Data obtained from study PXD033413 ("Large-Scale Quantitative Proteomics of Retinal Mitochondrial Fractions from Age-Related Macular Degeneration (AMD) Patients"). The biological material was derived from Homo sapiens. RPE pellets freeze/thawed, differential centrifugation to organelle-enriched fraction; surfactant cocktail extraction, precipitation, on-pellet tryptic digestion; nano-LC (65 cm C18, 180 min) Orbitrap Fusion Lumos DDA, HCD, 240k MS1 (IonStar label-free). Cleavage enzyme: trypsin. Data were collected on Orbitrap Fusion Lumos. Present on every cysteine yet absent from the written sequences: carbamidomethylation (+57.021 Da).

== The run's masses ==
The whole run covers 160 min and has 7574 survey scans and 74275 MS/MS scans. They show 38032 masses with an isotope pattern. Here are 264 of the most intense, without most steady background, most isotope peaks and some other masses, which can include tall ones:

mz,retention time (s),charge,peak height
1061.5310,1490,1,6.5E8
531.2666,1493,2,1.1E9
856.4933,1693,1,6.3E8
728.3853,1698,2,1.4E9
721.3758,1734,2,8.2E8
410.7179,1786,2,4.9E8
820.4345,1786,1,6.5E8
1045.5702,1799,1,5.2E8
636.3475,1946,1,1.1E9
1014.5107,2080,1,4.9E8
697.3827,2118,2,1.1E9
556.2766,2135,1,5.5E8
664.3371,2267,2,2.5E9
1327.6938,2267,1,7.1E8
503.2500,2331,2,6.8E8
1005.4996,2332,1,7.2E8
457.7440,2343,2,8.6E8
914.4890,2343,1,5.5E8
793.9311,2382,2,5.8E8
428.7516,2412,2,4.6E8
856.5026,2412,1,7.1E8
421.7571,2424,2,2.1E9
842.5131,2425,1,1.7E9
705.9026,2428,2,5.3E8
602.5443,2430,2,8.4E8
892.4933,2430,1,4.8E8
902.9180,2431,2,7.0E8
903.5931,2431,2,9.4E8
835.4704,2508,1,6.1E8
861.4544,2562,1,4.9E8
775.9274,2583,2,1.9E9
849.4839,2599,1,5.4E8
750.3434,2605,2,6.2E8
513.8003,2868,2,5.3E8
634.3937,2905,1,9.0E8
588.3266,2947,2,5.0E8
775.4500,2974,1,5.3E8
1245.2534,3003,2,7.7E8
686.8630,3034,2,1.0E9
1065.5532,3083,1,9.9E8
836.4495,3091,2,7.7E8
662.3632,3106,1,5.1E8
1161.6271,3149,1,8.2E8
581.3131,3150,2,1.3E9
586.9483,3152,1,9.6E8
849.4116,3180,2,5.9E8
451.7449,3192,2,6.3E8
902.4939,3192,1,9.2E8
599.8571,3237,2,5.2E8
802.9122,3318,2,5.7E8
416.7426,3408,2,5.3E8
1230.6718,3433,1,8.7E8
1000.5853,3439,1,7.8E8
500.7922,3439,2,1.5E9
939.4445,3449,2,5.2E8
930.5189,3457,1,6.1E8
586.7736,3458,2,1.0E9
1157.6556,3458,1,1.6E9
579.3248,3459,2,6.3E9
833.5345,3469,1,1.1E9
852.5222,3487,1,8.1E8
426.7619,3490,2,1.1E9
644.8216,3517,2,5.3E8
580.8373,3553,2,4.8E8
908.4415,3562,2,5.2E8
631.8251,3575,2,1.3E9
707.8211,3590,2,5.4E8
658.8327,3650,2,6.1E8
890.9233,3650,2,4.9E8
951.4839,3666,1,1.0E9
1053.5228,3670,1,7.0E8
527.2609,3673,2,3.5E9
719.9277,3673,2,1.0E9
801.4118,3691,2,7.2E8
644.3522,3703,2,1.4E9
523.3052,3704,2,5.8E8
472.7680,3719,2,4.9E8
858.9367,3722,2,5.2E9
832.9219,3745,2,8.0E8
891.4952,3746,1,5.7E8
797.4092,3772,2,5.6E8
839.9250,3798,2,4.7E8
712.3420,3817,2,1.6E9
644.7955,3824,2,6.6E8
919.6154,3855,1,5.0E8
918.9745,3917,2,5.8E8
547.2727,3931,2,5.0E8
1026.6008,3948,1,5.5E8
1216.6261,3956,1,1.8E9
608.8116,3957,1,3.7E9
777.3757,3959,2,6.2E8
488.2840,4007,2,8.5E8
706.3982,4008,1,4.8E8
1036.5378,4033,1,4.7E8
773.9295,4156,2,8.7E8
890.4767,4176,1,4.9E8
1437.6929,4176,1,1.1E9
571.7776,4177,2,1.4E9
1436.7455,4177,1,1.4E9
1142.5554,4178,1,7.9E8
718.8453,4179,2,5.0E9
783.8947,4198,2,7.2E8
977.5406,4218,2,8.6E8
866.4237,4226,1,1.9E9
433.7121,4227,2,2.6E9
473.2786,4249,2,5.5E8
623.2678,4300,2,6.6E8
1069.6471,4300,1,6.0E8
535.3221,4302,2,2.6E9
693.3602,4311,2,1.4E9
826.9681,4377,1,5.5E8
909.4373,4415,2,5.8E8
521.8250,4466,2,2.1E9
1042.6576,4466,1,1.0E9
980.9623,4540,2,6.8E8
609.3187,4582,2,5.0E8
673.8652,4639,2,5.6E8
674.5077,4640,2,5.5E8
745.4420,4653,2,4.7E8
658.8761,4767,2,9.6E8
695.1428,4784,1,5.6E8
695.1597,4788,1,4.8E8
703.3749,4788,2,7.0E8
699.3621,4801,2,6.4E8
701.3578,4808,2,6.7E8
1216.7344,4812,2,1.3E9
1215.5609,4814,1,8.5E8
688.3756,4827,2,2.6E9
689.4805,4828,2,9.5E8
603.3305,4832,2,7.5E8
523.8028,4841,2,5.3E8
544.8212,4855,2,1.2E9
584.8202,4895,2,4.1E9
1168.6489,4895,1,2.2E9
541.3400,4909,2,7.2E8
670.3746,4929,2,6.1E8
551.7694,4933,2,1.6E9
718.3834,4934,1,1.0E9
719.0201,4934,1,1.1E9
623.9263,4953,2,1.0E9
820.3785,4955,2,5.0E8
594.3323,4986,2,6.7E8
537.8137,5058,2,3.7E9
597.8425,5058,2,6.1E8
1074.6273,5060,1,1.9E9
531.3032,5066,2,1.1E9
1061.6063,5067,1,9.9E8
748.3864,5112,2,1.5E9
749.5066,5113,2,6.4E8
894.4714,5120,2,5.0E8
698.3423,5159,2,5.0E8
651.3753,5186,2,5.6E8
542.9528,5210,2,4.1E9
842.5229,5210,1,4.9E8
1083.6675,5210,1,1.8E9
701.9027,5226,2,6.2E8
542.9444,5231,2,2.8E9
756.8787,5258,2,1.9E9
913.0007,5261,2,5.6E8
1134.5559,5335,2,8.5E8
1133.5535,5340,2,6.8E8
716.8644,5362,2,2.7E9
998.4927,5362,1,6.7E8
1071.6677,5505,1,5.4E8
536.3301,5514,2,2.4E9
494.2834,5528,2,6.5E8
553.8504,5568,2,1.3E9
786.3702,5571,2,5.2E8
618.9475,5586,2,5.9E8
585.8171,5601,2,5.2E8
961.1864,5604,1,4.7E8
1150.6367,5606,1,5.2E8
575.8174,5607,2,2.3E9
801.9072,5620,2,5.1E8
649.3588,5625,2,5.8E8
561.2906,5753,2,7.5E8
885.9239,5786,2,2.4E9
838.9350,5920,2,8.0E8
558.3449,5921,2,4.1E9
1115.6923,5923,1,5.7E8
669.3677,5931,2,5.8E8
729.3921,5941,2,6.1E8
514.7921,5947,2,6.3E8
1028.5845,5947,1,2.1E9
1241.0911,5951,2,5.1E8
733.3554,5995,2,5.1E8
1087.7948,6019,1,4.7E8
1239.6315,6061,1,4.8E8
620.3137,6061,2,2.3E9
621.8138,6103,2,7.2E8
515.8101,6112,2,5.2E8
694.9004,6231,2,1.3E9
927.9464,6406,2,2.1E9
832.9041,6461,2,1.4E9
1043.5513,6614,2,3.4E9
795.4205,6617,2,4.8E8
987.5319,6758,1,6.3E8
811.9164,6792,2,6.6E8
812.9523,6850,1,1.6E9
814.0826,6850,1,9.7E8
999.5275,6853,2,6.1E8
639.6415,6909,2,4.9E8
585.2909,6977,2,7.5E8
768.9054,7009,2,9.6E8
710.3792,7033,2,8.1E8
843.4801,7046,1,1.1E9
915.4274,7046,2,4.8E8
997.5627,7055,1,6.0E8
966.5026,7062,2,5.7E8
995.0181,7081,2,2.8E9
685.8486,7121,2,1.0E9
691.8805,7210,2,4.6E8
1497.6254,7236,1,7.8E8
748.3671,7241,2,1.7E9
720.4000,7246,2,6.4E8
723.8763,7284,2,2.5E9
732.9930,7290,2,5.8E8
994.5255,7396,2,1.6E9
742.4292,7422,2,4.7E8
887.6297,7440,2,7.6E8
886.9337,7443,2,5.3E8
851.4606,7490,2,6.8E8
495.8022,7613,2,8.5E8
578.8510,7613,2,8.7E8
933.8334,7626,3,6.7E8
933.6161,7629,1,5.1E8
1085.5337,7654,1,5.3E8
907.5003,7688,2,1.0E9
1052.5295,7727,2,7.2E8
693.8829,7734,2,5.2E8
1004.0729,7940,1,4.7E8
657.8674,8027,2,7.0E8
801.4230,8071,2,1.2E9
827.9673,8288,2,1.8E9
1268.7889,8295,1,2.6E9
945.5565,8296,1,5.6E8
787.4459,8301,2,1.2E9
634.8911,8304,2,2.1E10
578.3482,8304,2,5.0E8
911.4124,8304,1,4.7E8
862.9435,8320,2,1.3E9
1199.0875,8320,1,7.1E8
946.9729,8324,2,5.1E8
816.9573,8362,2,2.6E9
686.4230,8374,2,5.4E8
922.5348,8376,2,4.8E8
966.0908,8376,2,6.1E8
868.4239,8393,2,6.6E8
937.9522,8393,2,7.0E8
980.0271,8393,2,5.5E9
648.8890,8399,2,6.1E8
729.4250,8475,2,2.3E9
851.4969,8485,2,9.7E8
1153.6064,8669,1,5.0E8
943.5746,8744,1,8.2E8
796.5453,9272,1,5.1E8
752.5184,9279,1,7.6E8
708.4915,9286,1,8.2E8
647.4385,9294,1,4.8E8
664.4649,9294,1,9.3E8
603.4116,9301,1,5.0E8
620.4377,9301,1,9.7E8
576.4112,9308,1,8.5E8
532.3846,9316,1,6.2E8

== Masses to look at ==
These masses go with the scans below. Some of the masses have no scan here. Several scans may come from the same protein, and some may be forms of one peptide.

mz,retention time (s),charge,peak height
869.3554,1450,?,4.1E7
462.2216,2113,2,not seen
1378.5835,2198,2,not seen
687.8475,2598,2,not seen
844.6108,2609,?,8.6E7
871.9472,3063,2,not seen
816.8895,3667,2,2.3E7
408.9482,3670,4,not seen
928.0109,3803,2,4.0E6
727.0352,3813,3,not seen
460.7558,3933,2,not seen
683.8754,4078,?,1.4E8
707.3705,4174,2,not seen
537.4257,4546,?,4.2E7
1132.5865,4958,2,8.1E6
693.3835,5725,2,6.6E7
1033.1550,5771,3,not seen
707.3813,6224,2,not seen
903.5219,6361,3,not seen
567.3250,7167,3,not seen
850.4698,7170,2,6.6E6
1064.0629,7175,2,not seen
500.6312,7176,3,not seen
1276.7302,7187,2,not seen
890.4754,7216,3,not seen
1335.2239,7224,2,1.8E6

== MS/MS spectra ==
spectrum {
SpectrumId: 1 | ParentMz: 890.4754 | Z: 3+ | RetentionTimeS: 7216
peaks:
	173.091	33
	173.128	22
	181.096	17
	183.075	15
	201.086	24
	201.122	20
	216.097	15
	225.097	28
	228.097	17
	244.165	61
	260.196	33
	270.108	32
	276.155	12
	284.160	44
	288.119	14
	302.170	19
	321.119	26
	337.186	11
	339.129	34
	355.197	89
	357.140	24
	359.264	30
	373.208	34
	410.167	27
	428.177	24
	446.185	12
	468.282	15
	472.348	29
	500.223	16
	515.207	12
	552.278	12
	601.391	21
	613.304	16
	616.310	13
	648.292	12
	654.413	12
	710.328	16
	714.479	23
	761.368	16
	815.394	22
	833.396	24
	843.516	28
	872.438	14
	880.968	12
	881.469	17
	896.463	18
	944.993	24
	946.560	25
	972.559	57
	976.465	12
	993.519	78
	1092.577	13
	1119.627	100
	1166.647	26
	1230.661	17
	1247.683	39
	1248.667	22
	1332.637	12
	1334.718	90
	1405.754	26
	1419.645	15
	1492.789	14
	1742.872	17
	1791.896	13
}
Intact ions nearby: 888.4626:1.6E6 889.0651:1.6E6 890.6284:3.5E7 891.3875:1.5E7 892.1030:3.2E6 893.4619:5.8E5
Candidate peptides:
- SLTALPTPPPPVHLDYNSDSPLLPK (0.90)
Source protein: Peroxisome assembly protein 12 (PEX12, O00623)
Peak assignments: 244.165 (y2+), 654.413 (y6+), 1791.896 (y16+), 896.463 (y16++), 944.993 (y17++), 993.519 (y18++), 1092.577 (y20++), 201.122 (b2+), 302.170 (b3+), 373.208 (b4+), 284.160 (b3-H2O+), 355.197 (b4-H2O+), 468.282 (b5-H2O+), 173.128 (a2+)

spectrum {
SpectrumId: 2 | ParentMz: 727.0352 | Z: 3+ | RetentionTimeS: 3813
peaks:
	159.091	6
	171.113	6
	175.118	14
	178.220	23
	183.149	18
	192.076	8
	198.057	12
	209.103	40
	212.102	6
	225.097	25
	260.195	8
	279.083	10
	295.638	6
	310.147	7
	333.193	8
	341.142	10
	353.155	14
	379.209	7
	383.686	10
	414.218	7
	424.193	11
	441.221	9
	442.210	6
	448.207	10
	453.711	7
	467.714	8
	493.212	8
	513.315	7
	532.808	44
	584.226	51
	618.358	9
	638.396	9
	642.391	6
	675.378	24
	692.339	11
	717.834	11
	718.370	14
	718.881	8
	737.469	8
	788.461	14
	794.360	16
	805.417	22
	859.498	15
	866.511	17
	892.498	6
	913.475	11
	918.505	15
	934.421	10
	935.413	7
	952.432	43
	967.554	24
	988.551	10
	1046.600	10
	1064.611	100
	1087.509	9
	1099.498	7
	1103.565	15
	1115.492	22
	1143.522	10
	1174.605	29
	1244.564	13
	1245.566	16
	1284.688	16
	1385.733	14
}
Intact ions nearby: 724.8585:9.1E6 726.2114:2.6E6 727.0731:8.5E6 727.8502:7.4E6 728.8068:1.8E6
Candidate peptides:
- SHQACPITGYPTEVQHLIK (0.99)
Source protein: Peroxisome assembly protein 12 (PEX12, O00623)
Peak assignments: 260.195 (y2+), 638.396 (y5+), 737.469 (y6+), 866.511 (y7+), 967.554 (y8+), 1064.611 (y9+), 532.808 (y9++), 1284.688 (y11+), 1385.733 (y12+), 225.097 (b2+), 353.155 (b3+), 424.193 (b4+), 584.226 (b5+), 341.142 (b6++), 794.360 (b7+), 448.207 (b8++), 952.432 (b9+), 1115.492 (b10+), 1046.600 (y9-H2O+), 934.421 (b9-H2O+), 935.413 (b9-NH3+), 467.714 (b9-H2O++), 379.209 (internal QHL), 442.210 (internal ACPI), 692.339 (internal PTEVQH)

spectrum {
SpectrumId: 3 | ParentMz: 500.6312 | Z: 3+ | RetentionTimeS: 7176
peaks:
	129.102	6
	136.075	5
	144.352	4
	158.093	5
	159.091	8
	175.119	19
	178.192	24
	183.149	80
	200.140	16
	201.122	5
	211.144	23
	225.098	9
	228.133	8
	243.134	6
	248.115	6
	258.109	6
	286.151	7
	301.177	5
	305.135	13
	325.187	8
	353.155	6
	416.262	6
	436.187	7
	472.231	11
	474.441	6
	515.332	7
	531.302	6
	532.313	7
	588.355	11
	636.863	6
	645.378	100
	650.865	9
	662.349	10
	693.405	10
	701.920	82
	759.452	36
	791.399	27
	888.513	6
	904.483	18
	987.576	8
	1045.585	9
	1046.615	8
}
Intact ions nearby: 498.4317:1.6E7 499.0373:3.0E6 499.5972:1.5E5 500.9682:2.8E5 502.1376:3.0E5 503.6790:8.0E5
Candidate peptides:
- PLNLFRPFVLQR (0.99)
Source protein: Inositol 1,4,5-trisphosphate receptor-interacting protein (ITPRIP, Q8IWB1)
Peak assignments: 175.119 (y1+), 416.262 (y3+), 515.332 (y4+), 759.452 (y6+), 588.355 (y9++), 645.378 (y10++), 701.920 (y11++), 211.144 (b2+), 325.187 (b3+), 158.093 (y1-NH3+), 286.151 (y2-NH3+), 636.863 (y10-NH3++), 693.405 (y11-NH3++), 183.149 (a2+), 200.140 (internal LN-CO), 228.133 (internal LN), 531.302 (internal NLFR)

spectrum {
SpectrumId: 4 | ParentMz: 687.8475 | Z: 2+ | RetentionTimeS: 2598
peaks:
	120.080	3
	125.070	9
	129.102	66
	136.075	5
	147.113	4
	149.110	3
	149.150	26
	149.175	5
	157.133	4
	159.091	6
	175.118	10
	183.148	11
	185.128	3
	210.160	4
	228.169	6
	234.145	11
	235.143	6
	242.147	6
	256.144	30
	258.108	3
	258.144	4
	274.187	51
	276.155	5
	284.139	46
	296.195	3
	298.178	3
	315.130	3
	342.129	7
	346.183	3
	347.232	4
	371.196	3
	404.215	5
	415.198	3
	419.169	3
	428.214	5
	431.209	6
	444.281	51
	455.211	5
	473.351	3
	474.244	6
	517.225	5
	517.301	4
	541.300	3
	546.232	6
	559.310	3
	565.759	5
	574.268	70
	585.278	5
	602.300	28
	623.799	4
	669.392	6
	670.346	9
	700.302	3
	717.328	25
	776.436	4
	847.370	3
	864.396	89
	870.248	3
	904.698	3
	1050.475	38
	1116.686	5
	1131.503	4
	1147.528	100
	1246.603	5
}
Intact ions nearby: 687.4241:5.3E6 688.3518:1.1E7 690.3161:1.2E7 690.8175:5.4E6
Candidate peptides:
- KVPWFDQQNGR (0.99)
Source protein: Histone H1.10 (H1-10, Q92522)
Peak assignments: 175.118 (y1+), 346.183 (y3+), 474.244 (y4+), 602.300 (y5+), 717.328 (y6+), 864.396 (y7+), 1050.475 (y8+), 1147.528 (y9+), 574.268 (y9++), 1246.603 (y10+), 623.799 (y10++), 228.169 (b2+), 585.278 (y5-NH3+), 700.302 (y6-NH3+), 847.370 (y7-NH3+), 517.225 (y8-NH3++), 565.759 (y9-NH3++), 210.160 (b2-H2O+), 256.144 (internal PW-CO), 284.139 (internal PW), 431.209 (internal PWF), 546.232 (internal PWFD), 120.080 (immonium F), 159.091 (immonium W)

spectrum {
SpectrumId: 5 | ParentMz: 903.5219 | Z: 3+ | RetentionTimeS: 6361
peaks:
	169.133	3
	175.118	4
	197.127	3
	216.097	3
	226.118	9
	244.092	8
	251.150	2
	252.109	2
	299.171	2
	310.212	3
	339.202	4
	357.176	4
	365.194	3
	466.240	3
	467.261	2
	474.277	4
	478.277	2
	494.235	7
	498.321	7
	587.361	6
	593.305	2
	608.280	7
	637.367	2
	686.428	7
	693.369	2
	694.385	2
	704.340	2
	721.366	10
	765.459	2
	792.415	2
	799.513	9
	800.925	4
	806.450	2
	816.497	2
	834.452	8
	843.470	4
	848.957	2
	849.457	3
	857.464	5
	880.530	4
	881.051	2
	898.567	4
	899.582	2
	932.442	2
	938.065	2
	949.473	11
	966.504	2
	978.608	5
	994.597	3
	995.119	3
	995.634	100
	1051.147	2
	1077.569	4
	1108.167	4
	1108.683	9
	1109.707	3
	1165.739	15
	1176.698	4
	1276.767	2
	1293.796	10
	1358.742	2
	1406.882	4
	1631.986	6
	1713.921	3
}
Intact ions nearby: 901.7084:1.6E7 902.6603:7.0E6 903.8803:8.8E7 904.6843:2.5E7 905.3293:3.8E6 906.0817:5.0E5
Candidate peptides:
- NELHNLLDKPQLQGIPVLVLGNKR (0.99)
Source protein: ADP-ribosylation factor-like protein 8B (ARL8B, Q9NVJ2) (or a close relative)
Peak assignments: 175.118 (y1+), 474.277 (y4+), 587.361 (y5+), 686.428 (y6+), 799.513 (y7+), 995.634 (y9+), 498.321 (y9++), 1165.739 (y11+), 1293.796 (y12+), 1406.882 (y13+), 1631.986 (y15+), 816.497 (y15++), 938.065 (y17++), 994.597 (y18++), 1051.147 (y19++), 1108.167 (y20++), 1176.698 (y21++), 244.092 (b2+), 357.176 (b3+), 494.235 (b4+), 608.280 (b5+), 721.366 (b6+), 834.452 (b7+), 949.473 (b8+), 1077.569 (b9+), 800.925 (b14++), 1713.921 (b15+), 857.464 (b15++), 978.608 (y9-NH3+), 1276.767 (y12-NH3+), 704.340 (b6-NH3+), 932.442 (b8-NH3+), 466.240 (b8-H2O++), 792.415 (b14-NH3++), 848.957 (b15-NH3++), 216.097 (a2+), 693.369 (a6+), 806.450 (a7+), 169.133 (internal PV-CO), 197.127 (internal PV), 226.118 (internal PQ), 251.150 (internal LH), 252.109 (internal HN), 299.171 (internal LQG), 310.212 (internal IPV), 339.202 (internal PQL), 365.194 (internal LHN), 467.261 (internal PQLQ), 478.277 (internal LHNL), 637.367 (internal PQLQGI), 849.457 (b15-NH3++ isotope)

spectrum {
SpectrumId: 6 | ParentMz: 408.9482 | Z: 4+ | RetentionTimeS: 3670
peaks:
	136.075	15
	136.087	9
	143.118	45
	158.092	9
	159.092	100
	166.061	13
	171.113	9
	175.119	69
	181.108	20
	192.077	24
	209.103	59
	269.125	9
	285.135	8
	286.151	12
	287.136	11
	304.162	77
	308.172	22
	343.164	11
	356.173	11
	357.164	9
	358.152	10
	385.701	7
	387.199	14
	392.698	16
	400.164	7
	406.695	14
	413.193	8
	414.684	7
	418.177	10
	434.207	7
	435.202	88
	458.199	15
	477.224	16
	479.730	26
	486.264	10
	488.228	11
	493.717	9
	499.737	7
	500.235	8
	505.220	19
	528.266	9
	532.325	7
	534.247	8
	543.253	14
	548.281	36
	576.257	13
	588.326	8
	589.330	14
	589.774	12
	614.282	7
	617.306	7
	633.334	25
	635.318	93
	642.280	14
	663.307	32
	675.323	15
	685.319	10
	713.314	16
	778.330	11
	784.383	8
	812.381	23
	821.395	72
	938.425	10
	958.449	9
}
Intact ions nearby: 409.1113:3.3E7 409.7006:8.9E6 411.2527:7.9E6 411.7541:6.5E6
Candidate peptides:
- VAHFGYHWSLMER (0.99)
Source protein: NADH dehydrogenase [ubiquinone] 1 alpha subcomplex subunit 1 (NDUFA1, O15239)
Peak assignments: 175.119 (y1+), 304.162 (y2+), 435.202 (y3+), 548.281 (y4+), 635.318 (y5+), 821.395 (y6+), 958.449 (y7+), 479.730 (y7++), 589.774 (y9++), 663.307 (y10++), 488.228 (y11+++), 171.113 (b2+), 308.172 (b3+), 675.323 (b6+), 812.381 (b7+), 406.695 (b7++), 499.737 (b8++), 543.253 (b9++), 158.092 (y1-NH3+), 286.151 (y2-H2O+), 287.136 (y2-NH3+), 418.177 (y3-NH3+), 617.306 (y5-H2O+), 534.247 (b9-H2O++), 143.118 (a2+), 784.383 (a7+), 181.108 (internal AH-CO), 209.103 (internal AH), 285.135 (internal HF), 356.173 (internal AHF), 358.152 (internal GYH), 387.199 (internal WSL), 413.193 (internal AHFG), 505.220 (internal HFGY), 136.075 (immonium Y), 159.092 (immonium W), 500.235 (b8++ isotope)

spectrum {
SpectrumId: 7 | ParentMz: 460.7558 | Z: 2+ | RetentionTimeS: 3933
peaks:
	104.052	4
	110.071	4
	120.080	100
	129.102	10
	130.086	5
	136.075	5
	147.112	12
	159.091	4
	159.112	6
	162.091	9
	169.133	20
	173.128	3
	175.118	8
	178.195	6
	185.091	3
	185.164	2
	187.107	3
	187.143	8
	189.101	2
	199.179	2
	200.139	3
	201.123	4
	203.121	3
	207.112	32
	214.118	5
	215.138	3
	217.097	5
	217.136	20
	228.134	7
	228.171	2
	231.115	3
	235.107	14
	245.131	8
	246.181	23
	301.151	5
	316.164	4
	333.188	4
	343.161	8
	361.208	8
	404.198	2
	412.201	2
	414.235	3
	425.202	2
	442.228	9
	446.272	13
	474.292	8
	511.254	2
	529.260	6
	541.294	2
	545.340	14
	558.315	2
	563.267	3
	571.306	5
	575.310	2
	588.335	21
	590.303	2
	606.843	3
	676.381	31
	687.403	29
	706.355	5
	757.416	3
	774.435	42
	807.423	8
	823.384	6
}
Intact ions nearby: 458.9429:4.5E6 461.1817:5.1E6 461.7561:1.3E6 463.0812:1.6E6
Candidate peptides:
- LMMVLTGR (0.99)
Source protein: Carbohydrate sulfotransferase 11 (CHST11, Q9NPF2)
Peak assignments: 175.118 (y1+), 333.188 (y3+), 446.272 (y4+), 545.340 (y5+), 676.381 (y6+), 807.423 (y7+), 245.131 (b2+), 316.164 (y3-NH3+), 217.136 (a2+), 104.052 (immonium M)
Likely also present: FSVNLDVK [z=2] - 147.112 (y1+), 235.107 (b2+), 246.181 (y2+), 361.208 (y3+), 474.292 (y4+), 588.335 (y5+), 687.403 (y6+), 774.435 (y7+)

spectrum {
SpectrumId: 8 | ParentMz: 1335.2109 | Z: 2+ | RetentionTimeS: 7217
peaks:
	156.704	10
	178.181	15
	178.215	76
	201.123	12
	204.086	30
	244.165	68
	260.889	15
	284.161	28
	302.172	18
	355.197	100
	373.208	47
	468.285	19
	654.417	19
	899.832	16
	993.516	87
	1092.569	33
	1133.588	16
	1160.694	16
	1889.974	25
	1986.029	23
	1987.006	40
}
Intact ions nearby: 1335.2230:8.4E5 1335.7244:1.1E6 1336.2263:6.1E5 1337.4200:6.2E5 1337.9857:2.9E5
Same neutral mass as scan 1, in a different charge state and at about the same time. Recurring here: scan 1's b2+, b3+, b4+, y2+, y6+, y18++ and y20++.
Candidate peptides:
- SLTALPTPPPPVHLDYNSDSPLLPK (0.90)
Source protein: Peroxisome assembly protein 12 (PEX12, O00623)
Peak assignments: 244.165 (y2+), 654.417 (y6+), 1133.588 (y10+), 1986.029 (y18+), 993.516 (y18++), 1092.569 (y20++), 201.123 (b2+), 302.172 (b3+), 373.208 (b4+), 284.161 (b3-H2O+), 355.197 (b4-H2O+), 468.285 (b5-H2O+)

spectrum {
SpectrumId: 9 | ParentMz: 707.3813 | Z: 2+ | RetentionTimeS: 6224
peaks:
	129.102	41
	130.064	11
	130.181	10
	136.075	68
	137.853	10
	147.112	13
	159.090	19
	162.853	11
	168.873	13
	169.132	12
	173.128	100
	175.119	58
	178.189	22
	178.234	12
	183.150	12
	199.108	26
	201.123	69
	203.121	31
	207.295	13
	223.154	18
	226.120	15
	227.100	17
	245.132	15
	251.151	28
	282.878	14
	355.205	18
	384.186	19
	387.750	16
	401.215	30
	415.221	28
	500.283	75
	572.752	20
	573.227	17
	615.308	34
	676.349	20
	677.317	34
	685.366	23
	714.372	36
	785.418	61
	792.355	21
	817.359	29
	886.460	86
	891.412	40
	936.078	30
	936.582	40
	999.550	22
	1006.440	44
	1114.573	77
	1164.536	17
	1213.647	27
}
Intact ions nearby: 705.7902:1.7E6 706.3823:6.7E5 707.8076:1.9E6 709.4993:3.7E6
Candidate peptides:
- SLVDLTAVDVPT[Formyl]R (0.90)
Source protein: NADH dehydrogenase [ubiquinone] iron-sulfur protein 3, mitochondrial (NDUFS3, O75489)
Peak assignments: 175.119 (y1+), 401.215 (y3+), 500.283 (y4+), 615.308 (y5+), 714.372 (y6+), 785.418 (y7+), 886.460 (y8+), 999.550 (y9+), 1114.573 (y10+), 1213.647 (y11+), 201.123 (b2+), 415.221 (b4+), 384.186 (y3-NH3+), 173.128 (a2+)

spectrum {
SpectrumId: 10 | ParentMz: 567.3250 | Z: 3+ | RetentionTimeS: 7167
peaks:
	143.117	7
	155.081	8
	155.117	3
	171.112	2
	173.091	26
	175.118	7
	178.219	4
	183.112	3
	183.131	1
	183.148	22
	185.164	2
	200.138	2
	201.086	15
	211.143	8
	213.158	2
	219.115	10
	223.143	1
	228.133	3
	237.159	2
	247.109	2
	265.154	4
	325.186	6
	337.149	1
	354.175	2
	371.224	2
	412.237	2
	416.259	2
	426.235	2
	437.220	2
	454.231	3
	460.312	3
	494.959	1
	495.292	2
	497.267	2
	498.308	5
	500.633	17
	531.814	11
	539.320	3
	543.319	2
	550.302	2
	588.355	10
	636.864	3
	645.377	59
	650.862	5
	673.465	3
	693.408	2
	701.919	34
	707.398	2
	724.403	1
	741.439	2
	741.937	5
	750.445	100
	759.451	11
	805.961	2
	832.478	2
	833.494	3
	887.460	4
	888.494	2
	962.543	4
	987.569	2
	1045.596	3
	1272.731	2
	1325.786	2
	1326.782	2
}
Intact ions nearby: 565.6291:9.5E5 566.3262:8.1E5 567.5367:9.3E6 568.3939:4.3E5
Relative to scan 3, the neutral mass is about 200.08 Da heavier. Recurring here: scan 3's y1+, y3+, y6+, y9++, y10++ and y11++.
Candidate peptides:
- AEPLNLFRPFVLQR (0.99)
Source protein: Inositol 1,4,5-trisphosphate receptor-interacting protein (ITPRIP, Q8IWB1)
Peak assignments: 175.118 (y1+), 416.259 (y3+), 759.451 (y6+), 531.814 (y8++), 588.355 (y9++), 645.377 (y10++), 701.919 (y11++), 750.445 (y12++), 500.633 (y12+++), 201.086 (b2+), 498.308 (y4-NH3+), 1045.596 (y8-NH3+), 1272.731 (y10-NH3+), 636.864 (y10-NH3++), 693.408 (y11-NH3++), 741.937 (y12-NH3++), 805.961 (y13-H2O++), 173.091 (a2+), 183.148 (internal PL-CO), 185.164 (internal VL-CO), 200.138 (internal LN-CO), 211.143 (internal PL), 213.158 (internal VL), 228.133 (internal LN), 325.186 (internal PLN), 454.231 (internal EPLN), 741.439 (internal PLNLFR)

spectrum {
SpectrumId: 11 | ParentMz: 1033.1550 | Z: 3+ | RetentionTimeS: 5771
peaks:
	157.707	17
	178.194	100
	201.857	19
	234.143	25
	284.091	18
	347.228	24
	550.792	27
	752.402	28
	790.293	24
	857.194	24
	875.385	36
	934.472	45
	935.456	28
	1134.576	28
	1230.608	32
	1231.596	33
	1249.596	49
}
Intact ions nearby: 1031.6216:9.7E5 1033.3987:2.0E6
Candidate peptides:
- KFEPHLYSLDSNSDDVDSLTDEEILSK selected as M+1 (0.90)
Source protein: Synaptotagmin-17 (SYT17, Q9BSW7)
Peak assignments: 234.143 (y2+), 347.228 (y3+), 934.472 (y8+), 1134.576 (y10+), 1249.596 (y11+), 752.402 (b6+), 1230.608 (b10+), 1231.596 (y11-H2O+)

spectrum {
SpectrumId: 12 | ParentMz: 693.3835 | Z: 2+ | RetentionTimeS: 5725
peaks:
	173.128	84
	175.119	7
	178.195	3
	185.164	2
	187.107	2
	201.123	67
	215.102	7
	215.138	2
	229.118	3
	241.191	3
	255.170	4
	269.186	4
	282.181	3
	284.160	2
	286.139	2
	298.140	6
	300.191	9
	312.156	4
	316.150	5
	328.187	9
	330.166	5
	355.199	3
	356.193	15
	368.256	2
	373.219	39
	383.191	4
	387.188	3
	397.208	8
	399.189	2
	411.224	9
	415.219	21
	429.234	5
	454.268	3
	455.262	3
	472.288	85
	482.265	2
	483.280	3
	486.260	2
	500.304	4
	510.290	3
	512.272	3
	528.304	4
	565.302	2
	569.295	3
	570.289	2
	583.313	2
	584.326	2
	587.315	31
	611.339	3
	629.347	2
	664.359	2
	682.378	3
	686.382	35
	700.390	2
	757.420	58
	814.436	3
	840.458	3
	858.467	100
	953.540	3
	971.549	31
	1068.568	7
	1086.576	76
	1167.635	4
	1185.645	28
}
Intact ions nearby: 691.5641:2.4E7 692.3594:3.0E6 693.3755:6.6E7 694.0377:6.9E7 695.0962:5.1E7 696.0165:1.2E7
Compared with scan 9, the neutral mass is about 28.00 Da lighter. Recurring here: scan 9's b2+, b4+ and y1+. Shifted by that mass: scan 9's y3+ to 373.219, y4+ to 472.288, y5+ to 587.315, y6+ to 686.382, y7+ to 757.420.
Candidate peptides:
- SLVDLTAVDVPTR (0.99)
Source protein: NADH dehydrogenase [ubiquinone] iron-sulfur protein 3, mitochondrial (NDUFS3, O75489)
Peak assignments: 175.119 (y1+), 373.219 (y3+), 472.288 (y4+), 587.315 (y5+), 686.382 (y6+), 757.420 (y7+), 858.467 (y8+), 971.549 (y9+), 1086.576 (y10+), 1185.645 (y11+), 201.123 (b2+), 300.191 (b3+), 415.219 (b4+), 528.304 (b5+), 629.347 (b6+), 700.390 (b7+), 356.193 (y3-NH3+), 455.262 (y4-NH3+), 570.289 (y5-NH3+), 840.458 (y8-H2O+), 953.540 (y9-H2O+), 1068.568 (y10-H2O+), 1167.635 (y11-H2O+), 584.326 (y11-H2O++), 282.181 (b3-H2O+), 397.208 (b4-H2O+), 510.290 (b5-H2O+), 611.339 (b6-H2O+), 682.378 (b7-H2O+), 173.128 (a2+), 500.304 (a5+), 187.107 (internal VD-CO), 215.102 (internal VD), 215.138 (internal LT), 229.118 (internal DL), 286.139 (internal AVD), 312.156 (internal DVP), 328.187 (internal LVD), 330.166 (internal DLT), 387.188 (internal TAVD), 411.224 (internal VDVP), 429.234 (internal VDLT)

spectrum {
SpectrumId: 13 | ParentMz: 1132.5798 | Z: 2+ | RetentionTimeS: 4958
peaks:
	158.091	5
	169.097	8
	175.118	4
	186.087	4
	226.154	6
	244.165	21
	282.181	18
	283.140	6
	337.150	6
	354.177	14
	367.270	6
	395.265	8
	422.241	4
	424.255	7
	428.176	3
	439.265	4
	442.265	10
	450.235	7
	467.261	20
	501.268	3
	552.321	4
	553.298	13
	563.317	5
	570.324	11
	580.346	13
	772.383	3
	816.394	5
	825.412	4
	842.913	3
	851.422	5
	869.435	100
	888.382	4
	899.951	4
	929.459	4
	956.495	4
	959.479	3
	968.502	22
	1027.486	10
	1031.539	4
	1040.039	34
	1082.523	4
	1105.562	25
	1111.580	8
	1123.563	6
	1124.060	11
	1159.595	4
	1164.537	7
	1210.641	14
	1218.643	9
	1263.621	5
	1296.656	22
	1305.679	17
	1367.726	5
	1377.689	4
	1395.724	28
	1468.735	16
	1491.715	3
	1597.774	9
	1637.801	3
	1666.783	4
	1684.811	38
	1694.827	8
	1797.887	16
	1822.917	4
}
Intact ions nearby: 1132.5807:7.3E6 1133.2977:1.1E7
Candidate peptides:
- NAPALISEYSLHVPSDQPTPK (0.99)
Source protein: Inositol 1,4,5-trisphosphate receptor-interacting protein (ITPRIP, Q8IWB1)
Peak assignments: 244.165 (y2+), 442.265 (y4+), 570.324 (y5+), 772.383 (y7+), 869.435 (y8+), 968.502 (y9+), 1105.562 (y10+), 1218.643 (y11+), 1305.679 (y12+), 1468.735 (y13+), 1597.774 (y14+), 1684.811 (y15+), 842.913 (y15++), 1797.887 (y16+), 1040.039 (y19++), 186.087 (b2+), 283.140 (b3+), 354.177 (b4+), 467.261 (b5+), 580.346 (b6+), 959.479 (b9+), 1159.595 (b11+), 1296.656 (b12+), 1395.724 (b13+), 1694.827 (b16+), 226.154 (y2-H2O+), 424.255 (y4-H2O+), 553.298 (y5-NH3+), 851.422 (y8-H2O+), 337.150 (b4-NH3+), 450.235 (b5-NH3+), 563.317 (b6-NH3+), 158.091 (a2+), 439.265 (a5+), 1367.726 (a13+), 1123.563 (precursor-H2O++), 1124.060 (precursor-NH3++), 169.097 (internal AP), 282.181 (internal PAL), 395.265 (internal PALI), 428.176 (internal PSDQ)

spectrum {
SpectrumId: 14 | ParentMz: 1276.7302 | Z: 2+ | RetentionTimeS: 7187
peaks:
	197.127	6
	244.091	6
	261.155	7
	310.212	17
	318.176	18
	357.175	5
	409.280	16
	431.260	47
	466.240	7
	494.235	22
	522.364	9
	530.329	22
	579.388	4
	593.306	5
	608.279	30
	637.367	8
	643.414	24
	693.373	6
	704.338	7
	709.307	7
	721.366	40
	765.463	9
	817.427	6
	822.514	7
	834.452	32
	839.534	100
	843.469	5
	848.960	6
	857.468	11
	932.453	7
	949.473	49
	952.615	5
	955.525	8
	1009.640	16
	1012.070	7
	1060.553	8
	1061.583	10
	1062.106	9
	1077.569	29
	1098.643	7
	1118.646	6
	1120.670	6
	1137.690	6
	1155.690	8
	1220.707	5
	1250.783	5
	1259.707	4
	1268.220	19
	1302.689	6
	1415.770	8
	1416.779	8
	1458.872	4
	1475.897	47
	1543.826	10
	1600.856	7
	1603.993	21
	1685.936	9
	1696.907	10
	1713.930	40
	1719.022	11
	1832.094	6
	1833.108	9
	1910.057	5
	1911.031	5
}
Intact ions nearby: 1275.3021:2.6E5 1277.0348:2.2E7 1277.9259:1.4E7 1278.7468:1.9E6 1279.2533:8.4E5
Relative to scan 5, this peptide measures about 156.10 Da lighter. Recurring here: that scan's b4+, b5+, b6+, b7+, b8+, b9+, b15+ and b15++. Moved by the same mass: scan 5's y4+ to 318.176 (y3+ here), y5+ to 431.260 (y4+ here), y6+ to 530.329 (y5+ here), y7+ to 643.414 (y6+ here), y9+ to 839.534 (y8+ here).
Candidate peptides:
- NELHNLLDKPQLQGIPVLVLGNK (0.99)
Source protein: ADP-ribosylation factor-like protein 8B (ARL8B, Q9NVJ2) (or a close relative)
Peak assignments: 261.155 (y2+), 318.176 (y3+), 431.260 (y4+), 530.329 (y5+), 643.414 (y6+), 839.534 (y8+), 952.615 (y9+), 1009.640 (y10+), 1137.690 (y11+), 1250.783 (y12+), 1475.897 (y14+), 1603.993 (y15+), 1719.022 (y16+), 1832.094 (y17+), 1098.643 (y20++), 244.091 (b2+), 357.175 (b3+), 494.235 (b4+), 608.279 (b5+), 721.366 (b6+), 834.452 (b7+), 949.473 (b8+), 1077.569 (b9+), 1302.689 (b11+), 1415.770 (b12+), 1543.826 (b13+), 1600.856 (b14+), 1713.930 (b15+), 857.468 (b15++), 1910.057 (b17+), 955.525 (b17++), 1012.070 (b18++), 822.514 (y8-NH3+), 1120.670 (y11-NH3+), 1458.872 (y14-NH3+), 704.338 (b6-NH3+), 817.427 (b7-NH3+), 932.453 (b8-NH3+), 1060.553 (b9-NH3+), 1696.907 (b15-NH3+), 848.960 (b15-NH3++), 466.240 (a4+), 693.373 (a6+), 1685.936 (a15+), 1268.220 (precursor-NH3++), 197.127 (internal PV), 310.212 (internal IPV), 409.280 (internal PVLV), 522.364 (internal PVLVL), 579.388 (internal PVLVLG), 637.367 (internal PQLQGI), 1416.779 (b12+ isotope), 1833.108 (y17+ isotope)

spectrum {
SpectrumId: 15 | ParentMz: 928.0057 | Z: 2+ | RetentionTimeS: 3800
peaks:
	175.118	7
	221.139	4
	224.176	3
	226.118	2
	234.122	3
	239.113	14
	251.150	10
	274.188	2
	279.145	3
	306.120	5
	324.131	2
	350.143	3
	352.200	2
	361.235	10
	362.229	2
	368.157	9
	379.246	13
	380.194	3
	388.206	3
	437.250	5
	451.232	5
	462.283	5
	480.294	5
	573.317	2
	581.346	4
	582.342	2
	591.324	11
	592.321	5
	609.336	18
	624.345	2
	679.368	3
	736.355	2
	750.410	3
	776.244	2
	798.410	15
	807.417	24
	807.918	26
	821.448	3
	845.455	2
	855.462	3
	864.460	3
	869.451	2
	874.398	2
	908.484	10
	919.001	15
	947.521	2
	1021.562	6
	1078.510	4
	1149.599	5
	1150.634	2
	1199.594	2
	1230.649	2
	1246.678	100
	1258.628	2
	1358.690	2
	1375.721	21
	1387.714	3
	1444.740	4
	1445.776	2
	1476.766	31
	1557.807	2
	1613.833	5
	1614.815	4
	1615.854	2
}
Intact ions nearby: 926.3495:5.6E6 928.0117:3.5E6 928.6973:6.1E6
Candidate peptides:
- KIHTEPQLSAALEYVR (0.99)
Source protein: Glutamine--tRNA ligase (QARS1, P47897)
Peak assignments: 175.118 (y1+), 274.188 (y2+), 437.250 (y3+), 679.368 (y5+), 750.410 (y6+), 821.448 (y7+), 908.484 (y8+), 1021.562 (y9+), 1246.678 (y11+), 1375.721 (y12+), 1476.766 (y13+), 1613.833 (y14+), 807.417 (y14++), 379.246 (b3+), 480.294 (b4+), 609.336 (b5+), 947.521 (b8+), 1358.690 (y12-NH3+), 798.410 (y14-H2O++), 224.176 (b2-H2O+), 361.235 (b3-H2O+), 462.283 (b4-H2O+), 591.324 (b5-H2O+), 919.001 (precursor-H2O++), 226.118 (internal PQ), 239.113 (internal HT), 251.150 (internal IH), 350.143 (internal HTE-H2O), 352.200 (internal IHT), 368.157 (internal HTE), 807.918 (y14++ isotope)

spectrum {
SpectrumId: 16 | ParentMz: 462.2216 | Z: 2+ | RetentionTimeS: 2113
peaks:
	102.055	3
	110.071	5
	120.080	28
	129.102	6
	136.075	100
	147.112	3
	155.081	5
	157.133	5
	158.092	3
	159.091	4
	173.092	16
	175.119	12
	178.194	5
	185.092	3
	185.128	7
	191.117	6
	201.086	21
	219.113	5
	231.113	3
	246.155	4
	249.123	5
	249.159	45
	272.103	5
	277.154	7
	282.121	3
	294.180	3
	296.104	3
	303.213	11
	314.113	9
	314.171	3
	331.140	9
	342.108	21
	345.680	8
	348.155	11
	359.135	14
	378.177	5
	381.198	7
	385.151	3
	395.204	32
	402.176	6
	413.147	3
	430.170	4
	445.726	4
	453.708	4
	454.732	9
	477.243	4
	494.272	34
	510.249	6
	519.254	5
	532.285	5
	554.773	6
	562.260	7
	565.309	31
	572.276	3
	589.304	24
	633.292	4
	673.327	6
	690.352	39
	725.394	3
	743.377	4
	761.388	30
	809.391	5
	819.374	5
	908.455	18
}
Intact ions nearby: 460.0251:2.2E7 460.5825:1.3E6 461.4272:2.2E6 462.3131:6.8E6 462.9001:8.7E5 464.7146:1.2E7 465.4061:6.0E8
Candidate peptides:
- NN[Ammonia-loss]FAVGYR (0.40)
- N[Ammonia-loss]NFAVGYR (0.30)
- something else (0.30)
Source protein: Non-selective voltage-gated ion channel VDAC2 (VDAC2, P45880), if the peptide is right
Peak assignments (first sequence): 175.119 (y1+), 395.204 (y3+), 494.272 (y4+), 565.309 (y5+), 809.391 (y7+), 359.135 (b3+), 430.170 (b4+), 158.092 (y1-NH3+), 378.177 (y3-NH3+), 477.243 (y4-NH3+), 342.108 (b3-NH3+), 413.147 (b4-NH3+), 331.140 (a3+), 402.176 (a4+), 453.708 (precursor-NH3++), 191.117 (internal FA-CO), 219.113 (internal FA), 120.080 (immonium F), 136.075 (immonium Y)

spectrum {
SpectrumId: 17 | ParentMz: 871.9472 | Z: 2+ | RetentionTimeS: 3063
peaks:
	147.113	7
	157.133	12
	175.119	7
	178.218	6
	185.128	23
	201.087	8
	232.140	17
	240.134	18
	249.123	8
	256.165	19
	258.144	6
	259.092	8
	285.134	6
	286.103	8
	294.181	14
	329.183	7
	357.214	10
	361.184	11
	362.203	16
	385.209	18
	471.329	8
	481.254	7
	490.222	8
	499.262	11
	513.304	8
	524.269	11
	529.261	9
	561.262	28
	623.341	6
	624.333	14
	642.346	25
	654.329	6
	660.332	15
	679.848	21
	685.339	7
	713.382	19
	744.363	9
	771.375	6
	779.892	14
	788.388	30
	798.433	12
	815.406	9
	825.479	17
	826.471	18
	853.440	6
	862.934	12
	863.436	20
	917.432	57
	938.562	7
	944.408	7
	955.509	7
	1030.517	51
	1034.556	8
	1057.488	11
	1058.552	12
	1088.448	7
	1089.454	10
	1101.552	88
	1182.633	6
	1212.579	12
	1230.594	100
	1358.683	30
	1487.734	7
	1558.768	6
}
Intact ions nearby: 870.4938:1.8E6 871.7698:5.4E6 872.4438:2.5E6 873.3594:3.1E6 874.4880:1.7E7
Candidate peptides:
- LAAEKEALEQVAEEGR (0.99)
Source protein: Inositol 1,4,5-trisphosphate receptor-interacting protein (ITPRIP, Q8IWB1)
Peak assignments: 175.119 (y1+), 232.140 (y2+), 361.184 (y3+), 490.222 (y4+), 561.262 (y5+), 660.332 (y6+), 788.388 (y7+), 917.432 (y8+), 1030.517 (y9+), 1101.552 (y10+), 1230.594 (y11+), 1358.683 (y12+), 679.848 (y12++), 1487.734 (y13+), 744.363 (y13++), 1558.768 (y14+), 779.892 (y14++), 815.406 (y15++), 185.128 (b2+), 256.165 (b3+), 385.209 (b4+), 513.304 (b5+), 642.346 (b6+), 713.382 (b7+), 826.471 (b8+), 955.509 (b9+), 1182.633 (b11+), 1212.579 (y11-H2O+), 624.333 (b6-H2O+), 157.133 (a2+), 357.214 (a4+), 863.436 (precursor-NH3++), 201.087 (internal AE), 240.134 (internal EK-H2O), 258.144 (internal EK), 259.092 (internal EE), 329.183 (internal AEK)

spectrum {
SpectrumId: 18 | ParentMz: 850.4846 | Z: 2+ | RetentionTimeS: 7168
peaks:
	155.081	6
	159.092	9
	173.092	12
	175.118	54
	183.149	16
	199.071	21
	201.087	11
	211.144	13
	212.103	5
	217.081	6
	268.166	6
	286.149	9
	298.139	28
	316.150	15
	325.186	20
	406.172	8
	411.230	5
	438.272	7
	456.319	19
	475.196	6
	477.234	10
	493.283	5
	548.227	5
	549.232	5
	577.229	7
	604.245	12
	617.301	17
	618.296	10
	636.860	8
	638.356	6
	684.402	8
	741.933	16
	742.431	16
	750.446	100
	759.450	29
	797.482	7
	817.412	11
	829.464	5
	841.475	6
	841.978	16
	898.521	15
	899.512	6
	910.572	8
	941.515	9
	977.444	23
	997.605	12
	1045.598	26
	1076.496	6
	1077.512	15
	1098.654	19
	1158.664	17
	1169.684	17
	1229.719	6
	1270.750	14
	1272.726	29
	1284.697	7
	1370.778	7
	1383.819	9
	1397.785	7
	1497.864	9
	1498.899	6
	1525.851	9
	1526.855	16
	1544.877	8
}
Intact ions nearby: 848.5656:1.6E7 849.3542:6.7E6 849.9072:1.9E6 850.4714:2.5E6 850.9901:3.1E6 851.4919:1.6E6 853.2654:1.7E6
The same neutral mass as scan 10, in a different charge state and at about the same time. Shared peaks include scan 10's b2+, y1+, y6+ and y12++.
Candidate peptides:
- AEPLNLFRPFVLQR (0.99)
Source protein: Inositol 1,4,5-trisphosphate receptor-interacting protein (ITPRIP, Q8IWB1)
Peak assignments: 175.118 (y1+), 759.450 (y6+), 750.446 (y12++), 201.087 (b2+), 298.139 (b3+), 638.356 (b6+), 941.515 (b8+), 1284.697 (b11+), 1397.785 (b12+), 1525.851 (b13+), 286.149 (y2-NH3+), 742.431 (y6-NH3+), 898.521 (y7-NH3+), 1045.598 (y8-NH3+), 1272.726 (y10-NH3+), 636.860 (y10-NH3++), 741.933 (y12-NH3++), 173.092 (a2+), 1497.864 (a13+), 841.475 (precursor-H2O++), 841.978 (precursor-NH3++), 183.149 (internal PL-CO), 211.144 (internal PL), 325.186 (internal PLN), 438.272 (internal PLNL), 1526.855 (b13+ isotope)
Likely also present: ESVLTATSILNNPIVK [z=2] - 217.081 (b2+), 316.150 (b3+), 456.319 (y4+), 684.402 (y6+), 797.482 (y7+), 910.572 (y8+), 997.605 (y9+), 1098.654 (y10+), 1169.684 (y11+), 1383.819 (y13+)

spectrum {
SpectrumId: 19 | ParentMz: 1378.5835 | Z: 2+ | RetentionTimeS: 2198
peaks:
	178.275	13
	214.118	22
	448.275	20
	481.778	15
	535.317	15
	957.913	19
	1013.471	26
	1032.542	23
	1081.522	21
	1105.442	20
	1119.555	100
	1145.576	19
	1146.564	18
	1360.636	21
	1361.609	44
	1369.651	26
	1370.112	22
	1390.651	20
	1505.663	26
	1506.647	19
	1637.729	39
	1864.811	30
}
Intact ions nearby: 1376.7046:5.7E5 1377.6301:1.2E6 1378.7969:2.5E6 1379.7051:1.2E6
Candidate peptides:
- VNFSEEGETEEDDQDSSHSSVTTVK (0.90)
Source protein: Torsin-1A-interacting protein 1 (TOR1AIP1, Q5JTV8)
Peak assignments: 448.275 (y4+), 1032.542 (y10+), 1390.651 (y13+), 1505.663 (y14+), 1864.811 (y17+), 214.118 (b2+), 1105.442 (b10-NH3+)

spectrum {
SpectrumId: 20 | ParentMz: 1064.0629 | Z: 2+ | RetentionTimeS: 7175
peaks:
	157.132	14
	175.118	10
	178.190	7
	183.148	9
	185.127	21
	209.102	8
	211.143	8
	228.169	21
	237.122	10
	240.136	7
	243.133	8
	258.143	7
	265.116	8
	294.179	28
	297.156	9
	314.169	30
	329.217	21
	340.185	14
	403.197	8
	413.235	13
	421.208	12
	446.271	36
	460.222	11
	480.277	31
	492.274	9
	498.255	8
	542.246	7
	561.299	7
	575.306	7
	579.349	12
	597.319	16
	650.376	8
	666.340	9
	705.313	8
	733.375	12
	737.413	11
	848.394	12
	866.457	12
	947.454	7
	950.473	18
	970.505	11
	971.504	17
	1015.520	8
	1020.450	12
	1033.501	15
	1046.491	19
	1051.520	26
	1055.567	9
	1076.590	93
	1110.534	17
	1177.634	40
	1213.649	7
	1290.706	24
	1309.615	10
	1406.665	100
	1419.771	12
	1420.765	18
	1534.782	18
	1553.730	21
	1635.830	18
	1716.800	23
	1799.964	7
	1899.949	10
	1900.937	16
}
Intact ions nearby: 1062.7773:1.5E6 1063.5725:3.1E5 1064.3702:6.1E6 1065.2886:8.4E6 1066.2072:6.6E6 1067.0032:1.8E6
Candidate peptides:
- VKTYTDELTPIESAVSVFK (0.99)
Source protein: NADH dehydrogenase [ubiquinone] iron-sulfur protein 3, mitochondrial (NDUFS3, O75489)
Peak assignments: 294.179 (y2+), 480.277 (y4+), 579.349 (y5+), 650.376 (y6+), 737.413 (y7+), 866.457 (y8+), 1076.590 (y10+), 1177.634 (y11+), 1290.706 (y12+), 1419.771 (y13+), 1534.782 (y14+), 1635.830 (y15+), 1899.949 (y17+), 228.169 (b2+), 329.217 (b3+), 492.274 (b4+), 950.473 (b8+), 1051.520 (b9+), 211.143 (b2-NH3+), 575.306 (b5-H2O+), 1033.501 (b9-H2O+), 237.122 (internal TY-CO), 243.133 (internal EL), 258.143 (internal SAV), 265.116 (internal TY), 340.185 (internal PIE), 498.255 (internal PIESA), 597.319 (internal PIESAV), 1420.765 (y13+ isotope), 1900.937 (y17+ isotope)

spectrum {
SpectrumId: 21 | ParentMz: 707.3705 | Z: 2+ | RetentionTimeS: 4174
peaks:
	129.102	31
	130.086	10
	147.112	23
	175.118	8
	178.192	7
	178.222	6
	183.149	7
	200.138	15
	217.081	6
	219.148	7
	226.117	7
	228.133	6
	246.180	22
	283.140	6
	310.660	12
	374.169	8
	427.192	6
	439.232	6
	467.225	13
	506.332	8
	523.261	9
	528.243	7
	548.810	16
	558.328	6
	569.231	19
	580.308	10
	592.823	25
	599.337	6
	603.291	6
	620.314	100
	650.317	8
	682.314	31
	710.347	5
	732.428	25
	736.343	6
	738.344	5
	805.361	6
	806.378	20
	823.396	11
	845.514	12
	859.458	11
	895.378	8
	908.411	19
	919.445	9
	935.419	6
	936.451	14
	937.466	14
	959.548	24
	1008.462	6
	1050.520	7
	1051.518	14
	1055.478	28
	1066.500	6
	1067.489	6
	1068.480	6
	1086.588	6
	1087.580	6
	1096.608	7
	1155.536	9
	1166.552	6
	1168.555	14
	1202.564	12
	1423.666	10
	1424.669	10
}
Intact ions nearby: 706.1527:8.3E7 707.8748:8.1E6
Candidate peptides:
- DTTHNLPEFIVK (0.99)
Source protein: Plexin-B2 (PLXNB2, O15031)
Peak assignments: 147.112 (y1+), 246.180 (y2+), 506.332 (y4+), 732.428 (y6+), 845.514 (y7+), 959.548 (y8+), 1096.608 (y9+), 548.810 (y9++), 599.337 (y10++), 217.081 (b2+), 569.231 (b5+), 682.314 (b6+), 908.411 (b8+), 1055.478 (b9+), 528.243 (b9++), 1168.555 (b10+), 129.102 (y1-H2O+), 130.086 (y1-NH3+), 374.169 (internal PEF)
Likely also present: SELHIENLNMEADPGQYR [z=3] - 175.118 (y1+), 467.225 (b4+), 523.261 (y4+), 580.308 (b5+), 620.314 (y5+), 806.378 (y7+), 823.396 (b7+), 935.419 (y8+), 1050.520 (b9+)

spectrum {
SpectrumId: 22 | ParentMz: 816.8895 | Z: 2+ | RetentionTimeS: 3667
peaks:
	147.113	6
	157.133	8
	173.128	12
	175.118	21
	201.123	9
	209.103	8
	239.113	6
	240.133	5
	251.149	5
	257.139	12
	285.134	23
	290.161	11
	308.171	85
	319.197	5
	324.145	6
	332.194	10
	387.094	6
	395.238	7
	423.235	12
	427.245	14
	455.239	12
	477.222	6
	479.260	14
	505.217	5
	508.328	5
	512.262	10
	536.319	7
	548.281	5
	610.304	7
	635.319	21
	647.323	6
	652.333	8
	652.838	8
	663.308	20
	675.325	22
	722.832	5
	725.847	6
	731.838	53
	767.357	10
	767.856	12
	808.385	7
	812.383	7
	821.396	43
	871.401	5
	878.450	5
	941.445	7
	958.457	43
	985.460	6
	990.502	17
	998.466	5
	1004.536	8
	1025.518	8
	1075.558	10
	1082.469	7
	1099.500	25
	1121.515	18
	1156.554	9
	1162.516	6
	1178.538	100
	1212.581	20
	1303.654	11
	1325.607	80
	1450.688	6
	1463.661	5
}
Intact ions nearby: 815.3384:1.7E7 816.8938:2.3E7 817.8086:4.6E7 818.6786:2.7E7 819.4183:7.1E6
Same neutral mass as scan 6, in a different charge state and at about the same time. Recurring here: that scan's b6+, b7+, y1+, y4+, y5+, y6+, y7+ and y10++.
Candidate peptides:
- VAHFGYHWSLMER (0.99)
Source protein: NADH dehydrogenase [ubiquinone] 1 alpha subcomplex subunit 1 (NDUFA1, O15239)
Peak assignments: 175.118 (y1+), 548.281 (y4+), 635.319 (y5+), 821.396 (y6+), 958.457 (y7+), 1121.515 (y8+), 1178.538 (y9+), 1325.607 (y10+), 663.308 (y10++), 731.838 (y11++), 767.357 (y12++), 308.171 (b3+), 455.239 (b4+), 512.262 (b5+), 675.325 (b6+), 812.383 (b7+), 998.466 (b8+), 722.832 (y11-H2O++), 290.161 (b3-H2O+), 427.245 (a4+), 173.128 (internal SL-CO), 201.123 (internal SL), 209.103 (internal AH), 257.139 (internal HF-CO), 285.134 (internal HF), 324.145 (internal HW), 505.217 (internal HFGY), 767.856 (y12++ isotope)

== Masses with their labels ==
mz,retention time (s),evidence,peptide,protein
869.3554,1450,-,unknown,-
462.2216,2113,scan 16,NN[Ammonia-loss]FAVGYR (only a guess),"VDAC2, if the peptide is right"
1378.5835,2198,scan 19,VNFSEEGETEEDDQDSSHSSVTTVK,TOR1AIP1
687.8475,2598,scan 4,KVPWFDQQNGR,H1-10
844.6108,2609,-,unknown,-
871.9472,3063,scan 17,LAAEKEALEQVAEEGR,ITPRIP
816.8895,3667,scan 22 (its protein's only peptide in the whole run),VAHFGYHWSLMER,NDUFA1 (rests on one peptide)
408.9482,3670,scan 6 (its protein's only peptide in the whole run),VAHFGYHWSLMER,NDUFA1 (rests on one peptide)
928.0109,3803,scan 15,KIHTEPQLSAALEYVR,QARS1
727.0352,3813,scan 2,SHQACPITGYPTEVQHLIK,PEX12
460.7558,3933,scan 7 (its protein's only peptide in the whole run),LMMVLTGR,CHST11 (rests on one peptide)
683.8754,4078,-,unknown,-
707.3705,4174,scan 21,DTTHNLPEFIVK,PLXNB2
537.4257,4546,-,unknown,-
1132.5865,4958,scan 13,NAPALISEYSLHVPSDQPTPK,ITPRIP
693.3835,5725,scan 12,SLVDLTAVDVPTR,NDUFS3
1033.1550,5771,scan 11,KFEPHLYSLDSNSDDVDSLTDEEILSK selected as M+1,SYT17
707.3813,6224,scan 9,SLVDLTAVDVPT[Formyl]R,NDUFS3
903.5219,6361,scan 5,NELHNLLDKPQLQGIPVLVLGNKR,ARL8B (or a close relative)
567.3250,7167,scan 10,AEPLNLFRPFVLQR,ITPRIP
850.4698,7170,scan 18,AEPLNLFRPFVLQR,ITPRIP
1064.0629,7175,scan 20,VKTYTDELTPIESAVSVFK,NDUFS3
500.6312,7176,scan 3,PLNLFRPFVLQR,ITPRIP
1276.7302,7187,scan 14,NELHNLLDKPQLQGIPVLVLGNK,ARL8B (or a close relative)
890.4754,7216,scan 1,SLTALPTPPPPVHLDYNSDSPLLPK,PEX12
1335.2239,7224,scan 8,SLTALPTPPPPVHLDYNSDSPLLPK,PEX12

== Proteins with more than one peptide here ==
- Scans 1, 2 and 8: 2 peptides of Peroxisome assembly protein 12 (PEX12, O00623). These scans cover residues 275-299 and 335-353 of its 359 residues.
- Scans 3, 10, 13, 17 and 18: 4 peptides of Inositol 1,4,5-trisphosphate receptor-interacting protein (ITPRIP, Q8IWB1). These scans cover residues 62-77, 497-510 and 526-546 of its 547 residues.
- Scans 5 and 14: 2 peptides of ADP-ribosylation factor-like protein 8B (ARL8B, Q9NVJ2). These scans cover residues 109-132 of its 186 residues. Each could also come from a close relative.
- Scans 9, 12 and 20: 2 peptides of NADH dehydrogenase [ubiquinone] iron-sulfur protein 3, mitochondrial (NDUFS3, O75489). These scans cover residues 110-122 and 143-161 of its 264 residues.